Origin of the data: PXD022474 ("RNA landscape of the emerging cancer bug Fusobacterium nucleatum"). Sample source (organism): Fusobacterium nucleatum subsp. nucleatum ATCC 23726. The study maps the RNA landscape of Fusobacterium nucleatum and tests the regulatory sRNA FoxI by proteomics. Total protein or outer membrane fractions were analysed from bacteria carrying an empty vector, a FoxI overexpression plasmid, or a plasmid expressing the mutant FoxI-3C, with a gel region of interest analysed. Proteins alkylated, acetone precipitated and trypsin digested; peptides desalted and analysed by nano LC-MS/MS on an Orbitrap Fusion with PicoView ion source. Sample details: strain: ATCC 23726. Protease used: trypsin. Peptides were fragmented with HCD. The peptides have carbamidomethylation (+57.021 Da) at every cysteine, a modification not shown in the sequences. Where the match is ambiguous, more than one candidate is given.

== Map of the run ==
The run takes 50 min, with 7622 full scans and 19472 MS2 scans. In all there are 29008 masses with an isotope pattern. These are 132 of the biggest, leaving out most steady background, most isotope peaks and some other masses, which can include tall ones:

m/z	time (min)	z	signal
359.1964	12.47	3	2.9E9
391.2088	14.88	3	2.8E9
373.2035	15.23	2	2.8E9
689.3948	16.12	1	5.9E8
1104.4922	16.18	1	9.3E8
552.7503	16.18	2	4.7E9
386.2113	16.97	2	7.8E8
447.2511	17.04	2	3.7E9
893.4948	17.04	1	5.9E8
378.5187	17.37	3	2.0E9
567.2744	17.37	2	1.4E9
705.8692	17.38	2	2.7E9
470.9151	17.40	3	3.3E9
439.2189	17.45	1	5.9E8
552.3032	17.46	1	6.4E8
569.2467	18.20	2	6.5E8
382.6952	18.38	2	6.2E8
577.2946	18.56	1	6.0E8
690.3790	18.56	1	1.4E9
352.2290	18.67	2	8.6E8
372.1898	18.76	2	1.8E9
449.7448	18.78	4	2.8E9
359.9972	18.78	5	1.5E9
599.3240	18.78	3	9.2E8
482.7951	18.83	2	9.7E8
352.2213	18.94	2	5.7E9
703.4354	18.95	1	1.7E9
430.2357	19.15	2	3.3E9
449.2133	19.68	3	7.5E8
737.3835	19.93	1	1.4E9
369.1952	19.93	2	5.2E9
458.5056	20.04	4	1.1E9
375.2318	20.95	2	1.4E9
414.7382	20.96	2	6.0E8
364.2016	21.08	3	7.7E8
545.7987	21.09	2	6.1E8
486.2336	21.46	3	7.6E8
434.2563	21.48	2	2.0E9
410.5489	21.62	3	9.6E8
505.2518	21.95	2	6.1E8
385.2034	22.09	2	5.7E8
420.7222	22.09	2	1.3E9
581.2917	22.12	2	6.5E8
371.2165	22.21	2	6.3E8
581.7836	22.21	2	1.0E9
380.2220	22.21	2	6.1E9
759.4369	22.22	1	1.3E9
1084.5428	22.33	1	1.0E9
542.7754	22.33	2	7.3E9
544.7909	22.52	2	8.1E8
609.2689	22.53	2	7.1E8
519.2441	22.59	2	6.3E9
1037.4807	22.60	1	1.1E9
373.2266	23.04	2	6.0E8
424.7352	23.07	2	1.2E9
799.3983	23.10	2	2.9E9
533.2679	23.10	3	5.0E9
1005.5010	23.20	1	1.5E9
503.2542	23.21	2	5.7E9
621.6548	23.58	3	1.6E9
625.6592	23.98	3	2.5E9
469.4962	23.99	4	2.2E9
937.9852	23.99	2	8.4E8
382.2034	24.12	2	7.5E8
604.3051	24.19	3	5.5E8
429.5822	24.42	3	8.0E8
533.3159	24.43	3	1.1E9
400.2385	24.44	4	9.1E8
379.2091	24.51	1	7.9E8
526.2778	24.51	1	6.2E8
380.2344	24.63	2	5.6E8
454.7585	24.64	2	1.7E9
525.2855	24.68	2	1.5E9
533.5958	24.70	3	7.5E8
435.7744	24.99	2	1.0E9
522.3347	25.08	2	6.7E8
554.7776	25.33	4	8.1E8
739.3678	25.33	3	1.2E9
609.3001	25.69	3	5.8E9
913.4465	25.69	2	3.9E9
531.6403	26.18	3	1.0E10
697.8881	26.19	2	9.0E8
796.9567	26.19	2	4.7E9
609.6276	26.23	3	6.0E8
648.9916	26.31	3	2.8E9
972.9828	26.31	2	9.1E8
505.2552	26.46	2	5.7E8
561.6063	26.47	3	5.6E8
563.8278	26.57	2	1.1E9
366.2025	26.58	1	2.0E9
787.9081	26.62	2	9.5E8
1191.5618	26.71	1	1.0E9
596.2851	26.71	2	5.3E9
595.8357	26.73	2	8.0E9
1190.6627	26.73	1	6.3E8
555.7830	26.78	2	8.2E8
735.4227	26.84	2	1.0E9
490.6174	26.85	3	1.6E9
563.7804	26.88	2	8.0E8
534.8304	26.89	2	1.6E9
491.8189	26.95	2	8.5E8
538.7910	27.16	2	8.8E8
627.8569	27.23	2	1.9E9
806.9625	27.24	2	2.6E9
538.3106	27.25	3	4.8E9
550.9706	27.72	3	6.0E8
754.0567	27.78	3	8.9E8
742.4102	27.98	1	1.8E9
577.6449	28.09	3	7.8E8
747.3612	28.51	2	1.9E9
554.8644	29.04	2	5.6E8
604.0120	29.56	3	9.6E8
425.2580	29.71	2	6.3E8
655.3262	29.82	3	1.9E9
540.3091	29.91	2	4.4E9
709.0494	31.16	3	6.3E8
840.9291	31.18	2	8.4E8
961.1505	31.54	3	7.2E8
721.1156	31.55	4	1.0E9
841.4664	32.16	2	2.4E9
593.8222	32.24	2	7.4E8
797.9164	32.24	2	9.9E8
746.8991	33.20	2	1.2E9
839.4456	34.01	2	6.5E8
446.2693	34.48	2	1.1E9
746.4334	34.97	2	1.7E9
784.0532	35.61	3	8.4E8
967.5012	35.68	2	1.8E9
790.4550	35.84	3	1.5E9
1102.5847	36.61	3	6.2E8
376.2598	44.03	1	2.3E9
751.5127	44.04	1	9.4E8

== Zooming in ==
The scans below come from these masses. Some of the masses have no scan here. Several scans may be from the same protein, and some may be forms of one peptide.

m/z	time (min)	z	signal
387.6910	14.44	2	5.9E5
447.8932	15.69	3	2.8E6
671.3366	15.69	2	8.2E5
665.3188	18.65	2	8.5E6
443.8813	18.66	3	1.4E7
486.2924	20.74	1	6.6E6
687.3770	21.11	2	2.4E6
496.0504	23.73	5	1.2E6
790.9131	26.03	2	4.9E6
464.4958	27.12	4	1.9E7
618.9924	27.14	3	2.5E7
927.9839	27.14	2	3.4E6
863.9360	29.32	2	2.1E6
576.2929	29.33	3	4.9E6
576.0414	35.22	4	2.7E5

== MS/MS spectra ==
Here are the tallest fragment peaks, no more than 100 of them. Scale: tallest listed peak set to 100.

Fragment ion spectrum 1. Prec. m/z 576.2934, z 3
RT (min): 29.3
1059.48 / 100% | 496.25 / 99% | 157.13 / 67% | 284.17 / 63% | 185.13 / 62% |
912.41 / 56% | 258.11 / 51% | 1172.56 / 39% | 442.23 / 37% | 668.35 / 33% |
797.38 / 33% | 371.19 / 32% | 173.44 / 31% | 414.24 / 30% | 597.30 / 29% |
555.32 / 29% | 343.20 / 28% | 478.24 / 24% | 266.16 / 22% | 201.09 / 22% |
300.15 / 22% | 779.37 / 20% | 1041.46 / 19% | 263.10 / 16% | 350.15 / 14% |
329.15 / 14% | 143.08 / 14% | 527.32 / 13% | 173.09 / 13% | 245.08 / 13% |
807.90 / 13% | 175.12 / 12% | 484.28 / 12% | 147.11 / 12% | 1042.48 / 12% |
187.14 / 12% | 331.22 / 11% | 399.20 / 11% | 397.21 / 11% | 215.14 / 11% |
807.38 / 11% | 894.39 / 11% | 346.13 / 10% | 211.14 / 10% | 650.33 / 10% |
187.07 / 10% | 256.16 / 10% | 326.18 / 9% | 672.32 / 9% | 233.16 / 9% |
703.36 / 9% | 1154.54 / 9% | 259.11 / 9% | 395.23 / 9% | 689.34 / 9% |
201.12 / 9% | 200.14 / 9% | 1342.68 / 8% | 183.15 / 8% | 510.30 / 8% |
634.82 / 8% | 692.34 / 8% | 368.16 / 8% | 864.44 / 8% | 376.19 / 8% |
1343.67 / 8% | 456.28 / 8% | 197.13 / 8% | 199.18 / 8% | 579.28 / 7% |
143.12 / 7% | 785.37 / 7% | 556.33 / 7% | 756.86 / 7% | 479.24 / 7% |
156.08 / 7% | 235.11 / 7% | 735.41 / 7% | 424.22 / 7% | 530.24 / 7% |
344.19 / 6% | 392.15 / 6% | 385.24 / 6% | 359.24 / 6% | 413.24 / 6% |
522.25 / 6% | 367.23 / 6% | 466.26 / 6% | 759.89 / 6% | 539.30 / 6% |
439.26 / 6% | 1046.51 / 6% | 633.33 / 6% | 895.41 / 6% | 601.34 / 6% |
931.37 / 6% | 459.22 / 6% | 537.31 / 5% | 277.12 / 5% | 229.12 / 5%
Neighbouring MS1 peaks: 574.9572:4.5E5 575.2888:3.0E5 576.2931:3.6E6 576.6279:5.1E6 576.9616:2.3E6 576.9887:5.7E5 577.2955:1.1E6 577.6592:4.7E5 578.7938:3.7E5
Peptide: IAAEGLIFDEATPDHK
How sure: 0.99
From: Elongation factor Ts (tsf, Q8R600)
Matched peaks: 147.11 y(1) | 284.17 y(2) | 399.20 y(3) | 496.25 y(4) | 597.30 y(5) | 668.35 y(6) | 797.38 y(7) | 912.41 y(8) | 1059.48 y(9) | 530.24 y(9) 2+ | 1172.56 y(10) | 1342.68 y(12) | 807.38 y(15) 2+ | 185.13 b(2) | 256.16 b(3) | 442.23 b(5) | 555.32 b(6) | 266.16 y(2)-H2O | 478.24 y(4)-H2O | 579.28 y(5)-H2O | 650.33 y(6)-H2O | 779.37 y(7)-H2O | 894.39 y(8)-H2O | 1041.46 y(9)-H2O | 1154.54 y(10)-H2O | 634.82 y(11)-NH3 2+ | 424.22 b(5)-H2O | 537.31 b(6)-H2O | 157.13 a(2) | 414.24 a(5) | 527.32 a(6) | 143.08 internal AA | 173.09 internal AT | 187.07 internal EG | 201.09 internal AE | 235.11 internal FD-CO | 245.08 internal DE | 258.11 internal AEG | 263.10 internal FD | 300.15 internal EGL | 329.15 internal AAEG | 350.15 internal PDH | 371.19 internal AEGL | 376.19 internal IFD | 413.24 internal EGLI

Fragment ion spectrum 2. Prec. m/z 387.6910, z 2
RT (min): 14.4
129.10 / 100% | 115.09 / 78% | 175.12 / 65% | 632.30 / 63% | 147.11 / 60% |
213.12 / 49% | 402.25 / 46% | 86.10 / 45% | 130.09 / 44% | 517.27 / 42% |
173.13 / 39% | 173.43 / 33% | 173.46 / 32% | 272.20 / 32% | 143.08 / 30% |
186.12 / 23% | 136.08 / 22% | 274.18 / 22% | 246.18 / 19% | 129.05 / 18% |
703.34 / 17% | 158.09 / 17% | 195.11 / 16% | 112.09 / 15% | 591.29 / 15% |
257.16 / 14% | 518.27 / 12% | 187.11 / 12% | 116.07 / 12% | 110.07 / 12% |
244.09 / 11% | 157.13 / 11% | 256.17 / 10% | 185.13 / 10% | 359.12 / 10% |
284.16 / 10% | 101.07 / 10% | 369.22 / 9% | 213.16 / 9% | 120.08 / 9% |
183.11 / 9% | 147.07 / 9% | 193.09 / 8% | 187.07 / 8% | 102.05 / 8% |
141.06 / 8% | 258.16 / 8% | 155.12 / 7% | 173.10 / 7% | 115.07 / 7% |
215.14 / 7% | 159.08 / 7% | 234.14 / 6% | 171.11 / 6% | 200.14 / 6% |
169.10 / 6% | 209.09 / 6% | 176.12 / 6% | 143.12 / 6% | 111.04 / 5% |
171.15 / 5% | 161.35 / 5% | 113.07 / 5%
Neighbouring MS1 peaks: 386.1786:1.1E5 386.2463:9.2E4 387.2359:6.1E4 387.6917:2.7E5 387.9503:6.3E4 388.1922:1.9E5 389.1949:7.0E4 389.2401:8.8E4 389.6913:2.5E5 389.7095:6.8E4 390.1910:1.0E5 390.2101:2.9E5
Peptide: ADAQQNK
How sure: 0.30
Other candidates: other [0.70]
From: Immunoglobulin G-binding protein A (spa, P38507, Staphylococcus aureus), a common contaminant, if the peptide is right
Matched peaks: 147.11 y(1) | 517.27 y(4) | 703.34 y(6) | 187.07 b(2) | 129.10 y(1)-H2O | 130.09 y(1)-NH3 | 159.08 a(2) | 101.07 immonium Q

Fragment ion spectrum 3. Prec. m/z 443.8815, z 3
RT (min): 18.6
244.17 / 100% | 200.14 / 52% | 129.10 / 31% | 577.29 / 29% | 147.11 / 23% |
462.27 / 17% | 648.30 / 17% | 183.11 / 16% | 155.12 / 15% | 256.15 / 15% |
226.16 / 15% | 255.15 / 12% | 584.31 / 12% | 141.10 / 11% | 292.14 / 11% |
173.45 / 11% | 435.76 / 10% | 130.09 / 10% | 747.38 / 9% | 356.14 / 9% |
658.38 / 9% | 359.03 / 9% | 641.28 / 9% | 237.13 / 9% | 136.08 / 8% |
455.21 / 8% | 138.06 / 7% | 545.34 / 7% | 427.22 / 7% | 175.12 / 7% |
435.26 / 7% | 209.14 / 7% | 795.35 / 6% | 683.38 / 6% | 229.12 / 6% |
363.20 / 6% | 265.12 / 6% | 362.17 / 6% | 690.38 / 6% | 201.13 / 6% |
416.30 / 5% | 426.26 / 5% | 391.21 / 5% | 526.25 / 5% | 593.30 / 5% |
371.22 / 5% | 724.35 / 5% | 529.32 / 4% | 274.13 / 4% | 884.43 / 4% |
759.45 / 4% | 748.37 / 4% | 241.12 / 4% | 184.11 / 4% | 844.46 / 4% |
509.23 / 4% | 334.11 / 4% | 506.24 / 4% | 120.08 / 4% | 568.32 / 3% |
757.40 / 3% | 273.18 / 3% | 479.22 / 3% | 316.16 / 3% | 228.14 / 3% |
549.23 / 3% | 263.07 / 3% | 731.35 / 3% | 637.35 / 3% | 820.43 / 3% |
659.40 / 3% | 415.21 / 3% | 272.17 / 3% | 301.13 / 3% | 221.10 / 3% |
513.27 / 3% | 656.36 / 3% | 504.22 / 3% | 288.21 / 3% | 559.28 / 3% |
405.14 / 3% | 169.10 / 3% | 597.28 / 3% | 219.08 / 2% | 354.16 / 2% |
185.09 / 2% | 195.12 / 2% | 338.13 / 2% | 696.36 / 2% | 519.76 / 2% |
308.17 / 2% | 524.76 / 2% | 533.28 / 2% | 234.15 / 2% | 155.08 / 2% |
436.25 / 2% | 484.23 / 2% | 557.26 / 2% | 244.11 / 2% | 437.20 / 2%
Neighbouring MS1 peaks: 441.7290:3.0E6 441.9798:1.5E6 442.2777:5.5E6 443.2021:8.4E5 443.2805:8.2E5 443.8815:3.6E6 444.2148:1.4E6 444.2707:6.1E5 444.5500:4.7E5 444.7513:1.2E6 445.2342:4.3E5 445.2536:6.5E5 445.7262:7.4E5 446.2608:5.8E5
Peptide: NIAM(+15.99)HVAAM(+15.99)DPK
How sure: 0.99
From: Elongation factor Ts (tsf, Q8R600)
Matched peaks: 147.11 y(1) | 244.17 y(2) | 506.24 y(4) | 648.30 y(6) | 747.38 y(7) | 884.43 y(8) | 228.14 b(2) | 292.14 b(5) 2+ | 129.10 y(1)-H2O | 130.09 y(1)-NH3 | 226.16 y(2)-H2O | 513.27 y(5)-CH4SO | 584.31 y(6)-CH4SO | 683.38 y(7)-CH4SO | 820.43 y(8)-CH4SO | 200.14 a(2) | 308.17 internal HVA | 334.11 internal AM(+15.99)D | 356.14 internal AM(+15.99)H | 405.14 internal AAM(+15.99)D | 455.21 internal AM(+15.99)HV

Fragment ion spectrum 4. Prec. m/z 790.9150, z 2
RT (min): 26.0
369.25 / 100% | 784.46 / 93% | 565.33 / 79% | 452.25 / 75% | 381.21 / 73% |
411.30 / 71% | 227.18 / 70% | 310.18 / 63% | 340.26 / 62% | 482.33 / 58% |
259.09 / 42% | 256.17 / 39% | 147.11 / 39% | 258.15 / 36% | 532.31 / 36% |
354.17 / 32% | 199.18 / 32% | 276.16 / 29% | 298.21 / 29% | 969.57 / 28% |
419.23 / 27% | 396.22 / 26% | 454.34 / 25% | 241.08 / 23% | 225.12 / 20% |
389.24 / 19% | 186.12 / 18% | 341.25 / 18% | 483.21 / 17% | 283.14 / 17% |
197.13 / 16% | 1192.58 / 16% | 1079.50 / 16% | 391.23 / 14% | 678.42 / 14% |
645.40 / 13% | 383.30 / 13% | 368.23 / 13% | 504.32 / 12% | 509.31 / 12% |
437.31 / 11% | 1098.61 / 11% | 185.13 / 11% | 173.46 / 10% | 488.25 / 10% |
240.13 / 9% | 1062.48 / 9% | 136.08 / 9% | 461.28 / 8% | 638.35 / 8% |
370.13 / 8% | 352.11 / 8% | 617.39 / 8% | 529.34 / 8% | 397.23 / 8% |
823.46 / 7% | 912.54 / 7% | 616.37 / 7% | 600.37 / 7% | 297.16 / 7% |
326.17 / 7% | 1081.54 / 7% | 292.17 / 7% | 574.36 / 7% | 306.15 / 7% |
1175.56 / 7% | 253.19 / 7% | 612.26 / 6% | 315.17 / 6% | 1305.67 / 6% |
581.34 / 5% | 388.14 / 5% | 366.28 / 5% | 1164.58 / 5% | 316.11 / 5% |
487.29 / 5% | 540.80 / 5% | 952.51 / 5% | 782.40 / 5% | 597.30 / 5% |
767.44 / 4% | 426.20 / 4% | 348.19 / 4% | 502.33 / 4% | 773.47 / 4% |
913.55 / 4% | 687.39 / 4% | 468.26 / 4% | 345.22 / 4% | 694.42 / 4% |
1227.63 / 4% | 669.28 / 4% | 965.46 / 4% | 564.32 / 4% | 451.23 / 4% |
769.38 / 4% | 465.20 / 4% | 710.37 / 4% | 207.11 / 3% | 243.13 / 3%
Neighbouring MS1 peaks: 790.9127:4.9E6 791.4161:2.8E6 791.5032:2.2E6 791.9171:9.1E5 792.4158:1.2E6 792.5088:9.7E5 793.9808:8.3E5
Peptide: (-17.03)-QLEEEGKPANIIEK
How sure: 0.99
From: Elongation factor Ts (tsf, Q8R600)
Matched peaks: 147.11 y(1) | 276.16 y(2) | 389.24 y(3) | 502.33 y(4) | 616.37 y(5) | 687.39 y(6) | 784.46 y(7) | 912.54 y(8) | 969.57 y(9) | 1098.61 y(10) | 225.12 b(2) | 354.17 b(3) | 483.21 b(4) | 612.26 b(5) | 669.28 b(6) | 965.46 b(9) | 1079.50 b(10) | 1192.58 b(11) | 1305.67 b(12) | 258.15 y(2)-H2O | 767.44 y(7)-NH3 | 540.80 y(10)-H2O 2+ | 207.11 b(2)-H2O | 465.20 b(4)-H2O | 1062.48 b(10)-NH3 | 1175.56 b(11)-NH3 | 197.13 a(2) | 326.17 a(3) | 782.40 precursor-NH3 2+ | 283.14 internal PAN | 297.16 internal EGK-H2O | 315.17 internal EGK | 316.11 internal EEG | 370.13 internal EEE-H2O | 388.14 internal EEE | 396.22 internal PANI | 509.31 internal PANII | 638.35 internal PANIIE

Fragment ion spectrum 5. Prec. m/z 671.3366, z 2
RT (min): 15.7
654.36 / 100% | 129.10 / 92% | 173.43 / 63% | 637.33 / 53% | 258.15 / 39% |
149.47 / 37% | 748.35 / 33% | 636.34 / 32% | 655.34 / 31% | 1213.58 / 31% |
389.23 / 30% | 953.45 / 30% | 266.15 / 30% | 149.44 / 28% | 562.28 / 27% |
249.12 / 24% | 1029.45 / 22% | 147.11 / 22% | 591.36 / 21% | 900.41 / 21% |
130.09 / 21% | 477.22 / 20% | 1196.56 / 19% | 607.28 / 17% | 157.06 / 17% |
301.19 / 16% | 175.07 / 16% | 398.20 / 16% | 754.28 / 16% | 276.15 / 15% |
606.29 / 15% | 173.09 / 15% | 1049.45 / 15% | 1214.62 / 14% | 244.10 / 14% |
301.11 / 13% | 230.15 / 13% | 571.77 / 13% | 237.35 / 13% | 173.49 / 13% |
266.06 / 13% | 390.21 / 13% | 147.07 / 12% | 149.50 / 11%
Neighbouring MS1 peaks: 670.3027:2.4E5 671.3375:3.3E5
Peptide: KALESHDGDIEK
How sure: 0.99
From: Elongation factor Ts (tsf, Q8R600)
Matched peaks: 147.11 y(1) | 276.15 y(2) | 900.41 y(8) | 1029.45 y(9) | 571.77 y(10) 2+ | 1213.58 y(11) | 607.28 y(11) 2+ | 477.22 b(9) 2+ | 129.10 y(1)-H2O | 130.09 y(1)-NH3 | 258.15 y(2)-H2O | 1196.56 y(11)-NH3

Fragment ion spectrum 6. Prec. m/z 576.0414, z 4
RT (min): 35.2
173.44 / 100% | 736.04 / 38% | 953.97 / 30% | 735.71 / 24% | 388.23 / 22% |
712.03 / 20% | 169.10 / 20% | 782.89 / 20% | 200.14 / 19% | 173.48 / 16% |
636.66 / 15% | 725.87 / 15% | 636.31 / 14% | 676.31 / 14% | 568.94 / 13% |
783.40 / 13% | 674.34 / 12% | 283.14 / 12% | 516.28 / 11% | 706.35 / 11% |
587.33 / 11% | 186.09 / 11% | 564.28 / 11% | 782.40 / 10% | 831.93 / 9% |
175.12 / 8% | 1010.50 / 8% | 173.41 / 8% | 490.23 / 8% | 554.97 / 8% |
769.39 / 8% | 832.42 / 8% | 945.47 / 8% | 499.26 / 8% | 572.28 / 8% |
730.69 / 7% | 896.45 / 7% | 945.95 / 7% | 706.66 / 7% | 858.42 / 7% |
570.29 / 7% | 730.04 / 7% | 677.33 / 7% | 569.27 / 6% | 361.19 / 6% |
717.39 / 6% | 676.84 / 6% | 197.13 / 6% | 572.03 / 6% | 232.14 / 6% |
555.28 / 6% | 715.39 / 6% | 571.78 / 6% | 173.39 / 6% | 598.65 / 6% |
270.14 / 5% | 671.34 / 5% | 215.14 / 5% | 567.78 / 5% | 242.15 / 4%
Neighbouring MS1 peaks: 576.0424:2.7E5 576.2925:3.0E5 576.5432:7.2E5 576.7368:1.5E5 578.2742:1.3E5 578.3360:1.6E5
Peptide: unknown

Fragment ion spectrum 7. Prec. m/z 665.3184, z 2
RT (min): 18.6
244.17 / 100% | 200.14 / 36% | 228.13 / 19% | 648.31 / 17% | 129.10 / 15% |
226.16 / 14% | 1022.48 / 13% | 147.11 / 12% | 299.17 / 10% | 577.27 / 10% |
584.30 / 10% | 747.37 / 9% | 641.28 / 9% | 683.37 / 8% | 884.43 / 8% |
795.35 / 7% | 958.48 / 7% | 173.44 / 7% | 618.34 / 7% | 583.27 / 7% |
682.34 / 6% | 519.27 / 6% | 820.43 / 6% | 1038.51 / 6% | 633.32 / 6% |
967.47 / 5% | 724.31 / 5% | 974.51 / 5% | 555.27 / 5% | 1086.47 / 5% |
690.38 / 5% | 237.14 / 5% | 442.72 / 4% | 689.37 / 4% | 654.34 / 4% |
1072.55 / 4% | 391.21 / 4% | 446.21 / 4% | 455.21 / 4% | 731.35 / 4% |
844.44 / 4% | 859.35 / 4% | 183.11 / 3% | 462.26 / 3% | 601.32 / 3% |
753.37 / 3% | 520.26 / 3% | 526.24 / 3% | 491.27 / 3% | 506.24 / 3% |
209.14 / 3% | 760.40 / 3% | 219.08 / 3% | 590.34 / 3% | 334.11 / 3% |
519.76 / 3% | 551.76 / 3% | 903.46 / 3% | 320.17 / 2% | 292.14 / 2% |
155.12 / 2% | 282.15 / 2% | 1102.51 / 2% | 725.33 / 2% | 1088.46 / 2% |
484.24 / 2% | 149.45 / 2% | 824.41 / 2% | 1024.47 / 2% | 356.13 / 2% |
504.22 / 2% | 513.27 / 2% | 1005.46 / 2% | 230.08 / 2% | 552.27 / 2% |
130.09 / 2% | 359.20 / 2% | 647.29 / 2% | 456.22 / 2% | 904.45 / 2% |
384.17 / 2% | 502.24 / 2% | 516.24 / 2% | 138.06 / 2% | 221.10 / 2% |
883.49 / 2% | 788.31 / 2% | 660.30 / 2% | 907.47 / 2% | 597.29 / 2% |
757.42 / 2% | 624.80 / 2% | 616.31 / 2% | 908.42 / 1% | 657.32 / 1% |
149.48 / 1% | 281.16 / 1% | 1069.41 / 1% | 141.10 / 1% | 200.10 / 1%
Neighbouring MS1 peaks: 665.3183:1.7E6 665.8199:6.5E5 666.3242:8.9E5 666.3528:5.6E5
Same neutral mass as scan 3, in a different charge state and at about the same time. Shared peaks include scan 3's b(2), y(1), y(2), y(4), y(6), y(7) and y(8).
Peptide: NIAM(+15.99)HVAAM(+15.99)DPK
How sure: 0.99
From: Elongation factor Ts (tsf, Q8R600)
Matched peaks: 147.11 y(1) | 244.17 y(2) | 359.20 y(3) | 506.24 y(4) | 577.27 y(5) | 648.31 y(6) | 747.37 y(7) | 884.43 y(8) | 442.72 y(8) 2+ | 516.24 y(9) 2+ | 1102.51 y(10) | 551.76 y(10) 2+ | 228.13 b(2) | 299.17 b(3) | 446.21 b(4) | 583.27 b(5) | 682.34 b(6) | 753.37 b(7) | 824.41 b(8) | 1086.47 b(10) | 129.10 y(1)-H2O | 130.09 y(1)-NH3 | 226.16 y(2)-H2O | 820.43 y(8)-CH4SO | 967.47 y(9)-CH4SO | 484.24 y(9)-CH4SO 2+ | 1038.51 y(10)-CH4SO | 519.76 y(10)-CH4SO 2+ | 281.16 b(3)-H2O | 282.15 b(3)-NH3 | 519.27 b(5)-CH4SO | 618.34 b(6)-CH4SO | 689.37 b(7)-CH4SO | 1022.48 b(10)-CH4SO | 200.14 a(2) | 555.27 a(5) | 654.34 a(6) | 633.32 precursor-CH4SO 2+ | 219.08 internal AM(+15.99) | 237.14 internal HV | 334.11 internal AM(+15.99)D | 384.17 internal M(+15.99)HV | 455.21 internal AM(+15.99)HV | 520.26 y(10)-CH4SO 2+ isotope

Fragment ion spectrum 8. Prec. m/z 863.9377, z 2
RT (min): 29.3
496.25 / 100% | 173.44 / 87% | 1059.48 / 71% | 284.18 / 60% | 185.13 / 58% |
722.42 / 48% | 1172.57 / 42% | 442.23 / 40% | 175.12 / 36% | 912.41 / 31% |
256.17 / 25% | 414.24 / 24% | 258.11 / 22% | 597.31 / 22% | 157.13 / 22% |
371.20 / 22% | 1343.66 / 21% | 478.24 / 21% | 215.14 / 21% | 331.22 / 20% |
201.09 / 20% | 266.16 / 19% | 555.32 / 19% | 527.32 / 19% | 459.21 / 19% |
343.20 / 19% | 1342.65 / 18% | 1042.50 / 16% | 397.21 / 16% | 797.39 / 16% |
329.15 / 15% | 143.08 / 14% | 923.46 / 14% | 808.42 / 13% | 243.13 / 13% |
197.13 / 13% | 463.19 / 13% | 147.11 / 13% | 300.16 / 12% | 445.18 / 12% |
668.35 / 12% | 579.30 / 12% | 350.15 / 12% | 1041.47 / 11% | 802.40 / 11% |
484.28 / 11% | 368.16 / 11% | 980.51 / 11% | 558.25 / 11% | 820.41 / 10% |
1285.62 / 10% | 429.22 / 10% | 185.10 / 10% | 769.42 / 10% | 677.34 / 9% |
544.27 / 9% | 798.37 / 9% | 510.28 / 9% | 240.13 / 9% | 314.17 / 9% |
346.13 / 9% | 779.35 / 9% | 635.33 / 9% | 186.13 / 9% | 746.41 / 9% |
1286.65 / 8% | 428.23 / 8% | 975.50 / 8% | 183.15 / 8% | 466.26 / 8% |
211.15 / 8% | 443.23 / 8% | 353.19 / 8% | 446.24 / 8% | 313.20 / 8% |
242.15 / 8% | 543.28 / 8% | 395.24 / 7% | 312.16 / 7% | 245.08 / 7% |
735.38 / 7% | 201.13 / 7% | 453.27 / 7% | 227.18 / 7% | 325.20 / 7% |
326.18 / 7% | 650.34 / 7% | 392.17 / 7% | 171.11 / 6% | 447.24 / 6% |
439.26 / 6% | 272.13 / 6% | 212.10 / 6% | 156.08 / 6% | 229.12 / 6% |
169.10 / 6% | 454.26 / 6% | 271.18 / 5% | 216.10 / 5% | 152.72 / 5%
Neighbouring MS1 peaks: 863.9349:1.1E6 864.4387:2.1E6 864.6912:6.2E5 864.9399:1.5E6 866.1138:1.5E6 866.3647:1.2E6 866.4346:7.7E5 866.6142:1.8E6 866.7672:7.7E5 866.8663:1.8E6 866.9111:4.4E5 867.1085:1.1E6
The same neutral mass as scan 1, at another charge and at about the same time. Recurring here: that scan's y(2), y(4), y(5), y(6), y(7), y(8), y(9) and y(10).
Peptide: IAAEGLIFDEATPDHK
How sure: 0.99
From: Elongation factor Ts (tsf, Q8R600)
Matched peaks: 147.11 y(1) | 284.18 y(2) | 496.25 y(4) | 597.31 y(5) | 668.35 y(6) | 797.39 y(7) | 912.41 y(8) | 1059.48 y(9) | 1172.57 y(10) | 1342.65 y(12) | 185.13 b(2) | 256.17 b(3) | 442.23 b(5) | 555.32 b(6) | 266.16 y(2)-H2O | 478.24 y(4)-H2O | 650.34 y(6)-H2O | 779.35 y(7)-H2O | 1041.47 y(9)-H2O | 157.13 a(2) | 414.24 a(5) | 527.32 a(6) | 258.11 internal AEG | 300.16 internal EGL | 329.15 internal AAEG | 350.15 internal PDH | 371.20 internal AEGL | 463.19 internal FDEA | 1343.66 y(12) isotope

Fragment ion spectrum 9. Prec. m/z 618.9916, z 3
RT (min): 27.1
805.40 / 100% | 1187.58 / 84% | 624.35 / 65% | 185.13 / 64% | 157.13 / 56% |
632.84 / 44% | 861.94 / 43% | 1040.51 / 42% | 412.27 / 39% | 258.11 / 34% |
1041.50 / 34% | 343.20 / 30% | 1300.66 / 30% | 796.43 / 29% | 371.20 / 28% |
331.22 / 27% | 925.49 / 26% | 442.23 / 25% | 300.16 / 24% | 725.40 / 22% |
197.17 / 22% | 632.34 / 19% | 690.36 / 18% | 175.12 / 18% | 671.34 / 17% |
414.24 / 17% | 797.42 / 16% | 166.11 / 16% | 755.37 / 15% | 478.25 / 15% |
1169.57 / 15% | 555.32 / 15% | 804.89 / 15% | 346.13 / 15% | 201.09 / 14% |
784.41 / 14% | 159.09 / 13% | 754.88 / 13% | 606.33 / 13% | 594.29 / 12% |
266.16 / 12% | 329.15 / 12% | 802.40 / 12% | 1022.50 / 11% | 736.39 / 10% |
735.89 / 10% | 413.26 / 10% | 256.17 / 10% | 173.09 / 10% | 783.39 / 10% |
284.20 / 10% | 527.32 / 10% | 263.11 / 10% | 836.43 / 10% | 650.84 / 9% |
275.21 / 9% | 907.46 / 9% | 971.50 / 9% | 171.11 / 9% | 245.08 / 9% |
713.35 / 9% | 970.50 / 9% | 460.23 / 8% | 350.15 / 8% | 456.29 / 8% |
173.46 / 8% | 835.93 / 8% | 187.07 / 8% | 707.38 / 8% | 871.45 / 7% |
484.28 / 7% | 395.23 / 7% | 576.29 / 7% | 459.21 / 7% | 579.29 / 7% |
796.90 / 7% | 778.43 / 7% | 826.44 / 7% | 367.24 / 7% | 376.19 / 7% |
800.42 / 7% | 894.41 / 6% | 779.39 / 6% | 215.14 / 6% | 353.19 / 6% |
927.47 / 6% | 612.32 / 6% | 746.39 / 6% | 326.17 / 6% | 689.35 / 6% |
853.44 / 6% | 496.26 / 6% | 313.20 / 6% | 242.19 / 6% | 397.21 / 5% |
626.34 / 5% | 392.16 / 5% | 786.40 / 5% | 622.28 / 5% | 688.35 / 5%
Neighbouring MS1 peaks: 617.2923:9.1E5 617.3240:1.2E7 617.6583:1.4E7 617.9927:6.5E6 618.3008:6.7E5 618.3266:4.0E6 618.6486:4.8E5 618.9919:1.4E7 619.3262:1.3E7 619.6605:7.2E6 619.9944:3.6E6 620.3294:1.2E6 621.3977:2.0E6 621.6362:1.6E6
Against scan 8, the neutral mass is about 128.09 Da heavier. Recurring here: scan 8's b(2), b(3), b(5) and b(6). Shifted by that mass: that scan's y(1) to 275.21 (y(2) here), y(2) to 412.27 (y(3) here), y(4) to 624.35 (y(5) here), y(5) to 725.40 (y(6) here), y(6) to 796.43 (y(7) here).
Peptide: IAAEGLIFDEATPDHKK
How sure: 0.99
From: Elongation factor Ts (tsf, Q8R600)
Matched peaks: 275.21 y(2) | 412.27 y(3) | 624.35 y(5) | 725.40 y(6) | 796.43 y(7) | 925.49 y(8) | 1040.51 y(9) | 1187.58 y(10) | 594.29 y(10) 2+ | 1300.66 y(11) | 650.84 y(11) 2+ | 707.38 y(12) 2+ | 735.89 y(13) 2+ | 800.42 y(14) 2+ | 835.93 y(15) 2+ | 871.45 y(16) 2+ | 185.13 b(2) | 256.17 b(3) | 442.23 b(5) | 555.32 b(6) | 778.43 y(7)-H2O | 907.46 y(8)-H2O | 1022.50 y(9)-H2O | 1169.57 y(10)-H2O | 157.13 a(2) | 414.24 a(5) | 258.11 internal AEG | 300.16 internal EGL | 329.15 internal AAEG | 350.15 internal PDH | 371.20 internal AEGL | 376.19 internal IFD | 478.25 internal PDHK | 736.39 y(13) 2+ isotope | 836.43 y(15) 2+ isotope

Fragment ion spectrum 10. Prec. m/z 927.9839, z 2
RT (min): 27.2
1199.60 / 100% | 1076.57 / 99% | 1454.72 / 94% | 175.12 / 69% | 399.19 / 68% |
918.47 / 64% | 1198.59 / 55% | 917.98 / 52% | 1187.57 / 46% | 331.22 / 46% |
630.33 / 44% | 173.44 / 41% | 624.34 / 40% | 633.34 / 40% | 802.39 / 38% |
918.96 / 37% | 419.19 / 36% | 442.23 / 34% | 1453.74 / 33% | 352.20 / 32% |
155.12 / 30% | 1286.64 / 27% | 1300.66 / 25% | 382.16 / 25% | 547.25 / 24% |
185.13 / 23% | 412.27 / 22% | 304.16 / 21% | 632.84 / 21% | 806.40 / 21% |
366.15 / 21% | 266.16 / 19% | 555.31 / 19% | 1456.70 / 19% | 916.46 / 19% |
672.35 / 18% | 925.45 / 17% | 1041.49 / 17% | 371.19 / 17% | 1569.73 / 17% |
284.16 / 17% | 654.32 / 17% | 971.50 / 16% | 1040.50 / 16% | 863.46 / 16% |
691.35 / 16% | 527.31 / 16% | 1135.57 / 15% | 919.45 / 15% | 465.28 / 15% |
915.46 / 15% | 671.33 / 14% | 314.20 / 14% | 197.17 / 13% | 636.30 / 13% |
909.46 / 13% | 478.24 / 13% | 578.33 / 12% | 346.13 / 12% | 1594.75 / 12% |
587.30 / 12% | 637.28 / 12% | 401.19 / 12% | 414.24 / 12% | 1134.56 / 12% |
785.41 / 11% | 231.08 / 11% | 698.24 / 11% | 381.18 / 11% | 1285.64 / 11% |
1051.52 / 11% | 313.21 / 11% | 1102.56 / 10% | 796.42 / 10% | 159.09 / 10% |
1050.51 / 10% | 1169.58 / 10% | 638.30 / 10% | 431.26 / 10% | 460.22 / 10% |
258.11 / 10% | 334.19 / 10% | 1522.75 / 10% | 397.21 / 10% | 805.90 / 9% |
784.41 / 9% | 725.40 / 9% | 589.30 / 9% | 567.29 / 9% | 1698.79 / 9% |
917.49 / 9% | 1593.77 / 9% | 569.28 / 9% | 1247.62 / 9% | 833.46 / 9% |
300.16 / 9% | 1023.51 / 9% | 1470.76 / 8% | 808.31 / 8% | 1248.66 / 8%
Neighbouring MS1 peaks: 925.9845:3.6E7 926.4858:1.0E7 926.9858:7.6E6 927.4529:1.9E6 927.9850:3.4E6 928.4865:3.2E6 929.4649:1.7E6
Same neutral mass as scan 9, at another charge and at about the same time. The peaks in common include scan 9's b(6), y(3), y(5), y(6), y(7), y(9), y(10) and y(11).
Peptide: IAAEGLIFDEATPDHKK
How sure: 0.90
From: Elongation factor Ts (tsf, Q8R600)
Matched peaks: 412.27 y(3) | 624.34 y(5) | 725.40 y(6) | 796.42 y(7) | 1040.50 y(9) | 1187.57 y(10) | 1300.66 y(11) | 1470.76 y(13) | 185.13 b(2) | 442.23 b(5) | 555.31 b(6) | 1453.74 y(13)-NH3 | 414.24 a(5)

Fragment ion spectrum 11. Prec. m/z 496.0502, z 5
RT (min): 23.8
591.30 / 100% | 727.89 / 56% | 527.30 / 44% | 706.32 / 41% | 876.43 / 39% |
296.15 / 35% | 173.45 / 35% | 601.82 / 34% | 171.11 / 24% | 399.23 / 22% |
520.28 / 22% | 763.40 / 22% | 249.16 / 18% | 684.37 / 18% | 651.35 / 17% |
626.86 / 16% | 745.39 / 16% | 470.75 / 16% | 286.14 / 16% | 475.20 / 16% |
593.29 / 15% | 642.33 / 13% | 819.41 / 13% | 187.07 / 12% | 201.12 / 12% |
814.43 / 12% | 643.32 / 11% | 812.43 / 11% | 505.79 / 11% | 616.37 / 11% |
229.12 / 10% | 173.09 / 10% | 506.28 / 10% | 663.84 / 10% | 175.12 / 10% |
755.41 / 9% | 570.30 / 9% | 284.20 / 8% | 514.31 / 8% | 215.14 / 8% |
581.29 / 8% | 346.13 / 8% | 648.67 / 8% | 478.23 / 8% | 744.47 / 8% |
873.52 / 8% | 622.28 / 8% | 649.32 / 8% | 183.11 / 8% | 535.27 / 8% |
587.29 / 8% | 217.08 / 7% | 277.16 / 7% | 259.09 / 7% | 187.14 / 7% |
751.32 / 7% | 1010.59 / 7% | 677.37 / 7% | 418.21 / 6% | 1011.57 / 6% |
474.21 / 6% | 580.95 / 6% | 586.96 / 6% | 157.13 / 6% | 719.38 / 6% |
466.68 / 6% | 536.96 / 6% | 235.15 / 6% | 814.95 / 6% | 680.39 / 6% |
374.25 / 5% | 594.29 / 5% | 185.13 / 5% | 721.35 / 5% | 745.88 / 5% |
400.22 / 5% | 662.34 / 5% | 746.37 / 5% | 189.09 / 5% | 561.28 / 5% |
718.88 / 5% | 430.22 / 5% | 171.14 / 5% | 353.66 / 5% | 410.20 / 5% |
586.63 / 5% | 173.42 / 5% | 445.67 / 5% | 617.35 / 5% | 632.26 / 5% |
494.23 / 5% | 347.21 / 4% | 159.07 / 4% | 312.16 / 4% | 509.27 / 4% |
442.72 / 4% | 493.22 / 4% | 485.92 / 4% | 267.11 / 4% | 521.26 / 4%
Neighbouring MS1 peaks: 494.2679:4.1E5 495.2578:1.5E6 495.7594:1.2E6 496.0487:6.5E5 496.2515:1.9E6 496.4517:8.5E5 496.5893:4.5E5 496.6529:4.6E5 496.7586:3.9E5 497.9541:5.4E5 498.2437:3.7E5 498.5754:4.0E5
Peptide: YLSEEEVTASDLEHEKEIARK
How sure: 0.99
From: Elongation factor Ts (tsf, Q8R600)
Matched peaks: 374.25 y(3) | 616.37 y(5) | 744.47 y(6) | 873.52 y(7) | 1010.59 y(8) | 505.79 y(8) 2+ | 570.30 y(9) 2+ | 626.86 y(10) 2+ | 684.37 y(11) 2+ | 727.89 y(12) 2+ | 763.40 y(13) 2+ | 509.27 y(13) 3+ | 277.16 b(2) | 493.22 b(4) | 622.28 b(5) | 751.32 b(6) | 718.88 y(12)-H2O 2+ | 719.38 y(12)-NH3 2+ | 249.16 a(2)

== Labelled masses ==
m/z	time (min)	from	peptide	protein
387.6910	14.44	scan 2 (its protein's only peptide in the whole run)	ADAQQNK (only a guess)	spa of Staphylococcus aureus, a contaminant, if the peptide is right (rests on one peptide)
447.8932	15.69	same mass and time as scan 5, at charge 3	KALESHDGDIEK	tsf
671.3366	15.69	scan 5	KALESHDGDIEK	tsf
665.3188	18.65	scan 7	NIAM(+15.99)HVAAM(+15.99)DPK	tsf
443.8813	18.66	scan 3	NIAM(+15.99)HVAAM(+15.99)DPK	tsf
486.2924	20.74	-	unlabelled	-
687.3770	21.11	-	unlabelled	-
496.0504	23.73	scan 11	YLSEEEVTASDLEHEKEIARK	tsf
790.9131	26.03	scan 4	(-17.03)-QLEEEGKPANIIEK	tsf
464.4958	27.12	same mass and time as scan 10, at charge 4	IAAEGLIFDEATPDHKK	tsf
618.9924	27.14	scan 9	IAAEGLIFDEATPDHKK	tsf
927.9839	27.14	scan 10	IAAEGLIFDEATPDHKK	tsf
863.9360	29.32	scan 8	IAAEGLIFDEATPDHK	tsf
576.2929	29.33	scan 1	IAAEGLIFDEATPDHK	tsf
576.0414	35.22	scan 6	unlabelled	-

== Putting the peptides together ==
- Scans 1, 3, 4, 5, 7, 8, 9, 10 and 11: 6 peptides of Elongation factor Ts (tsf, Q8R600). These scans cover residues 25-36, 56-72 and 184-230 of its 297 residues.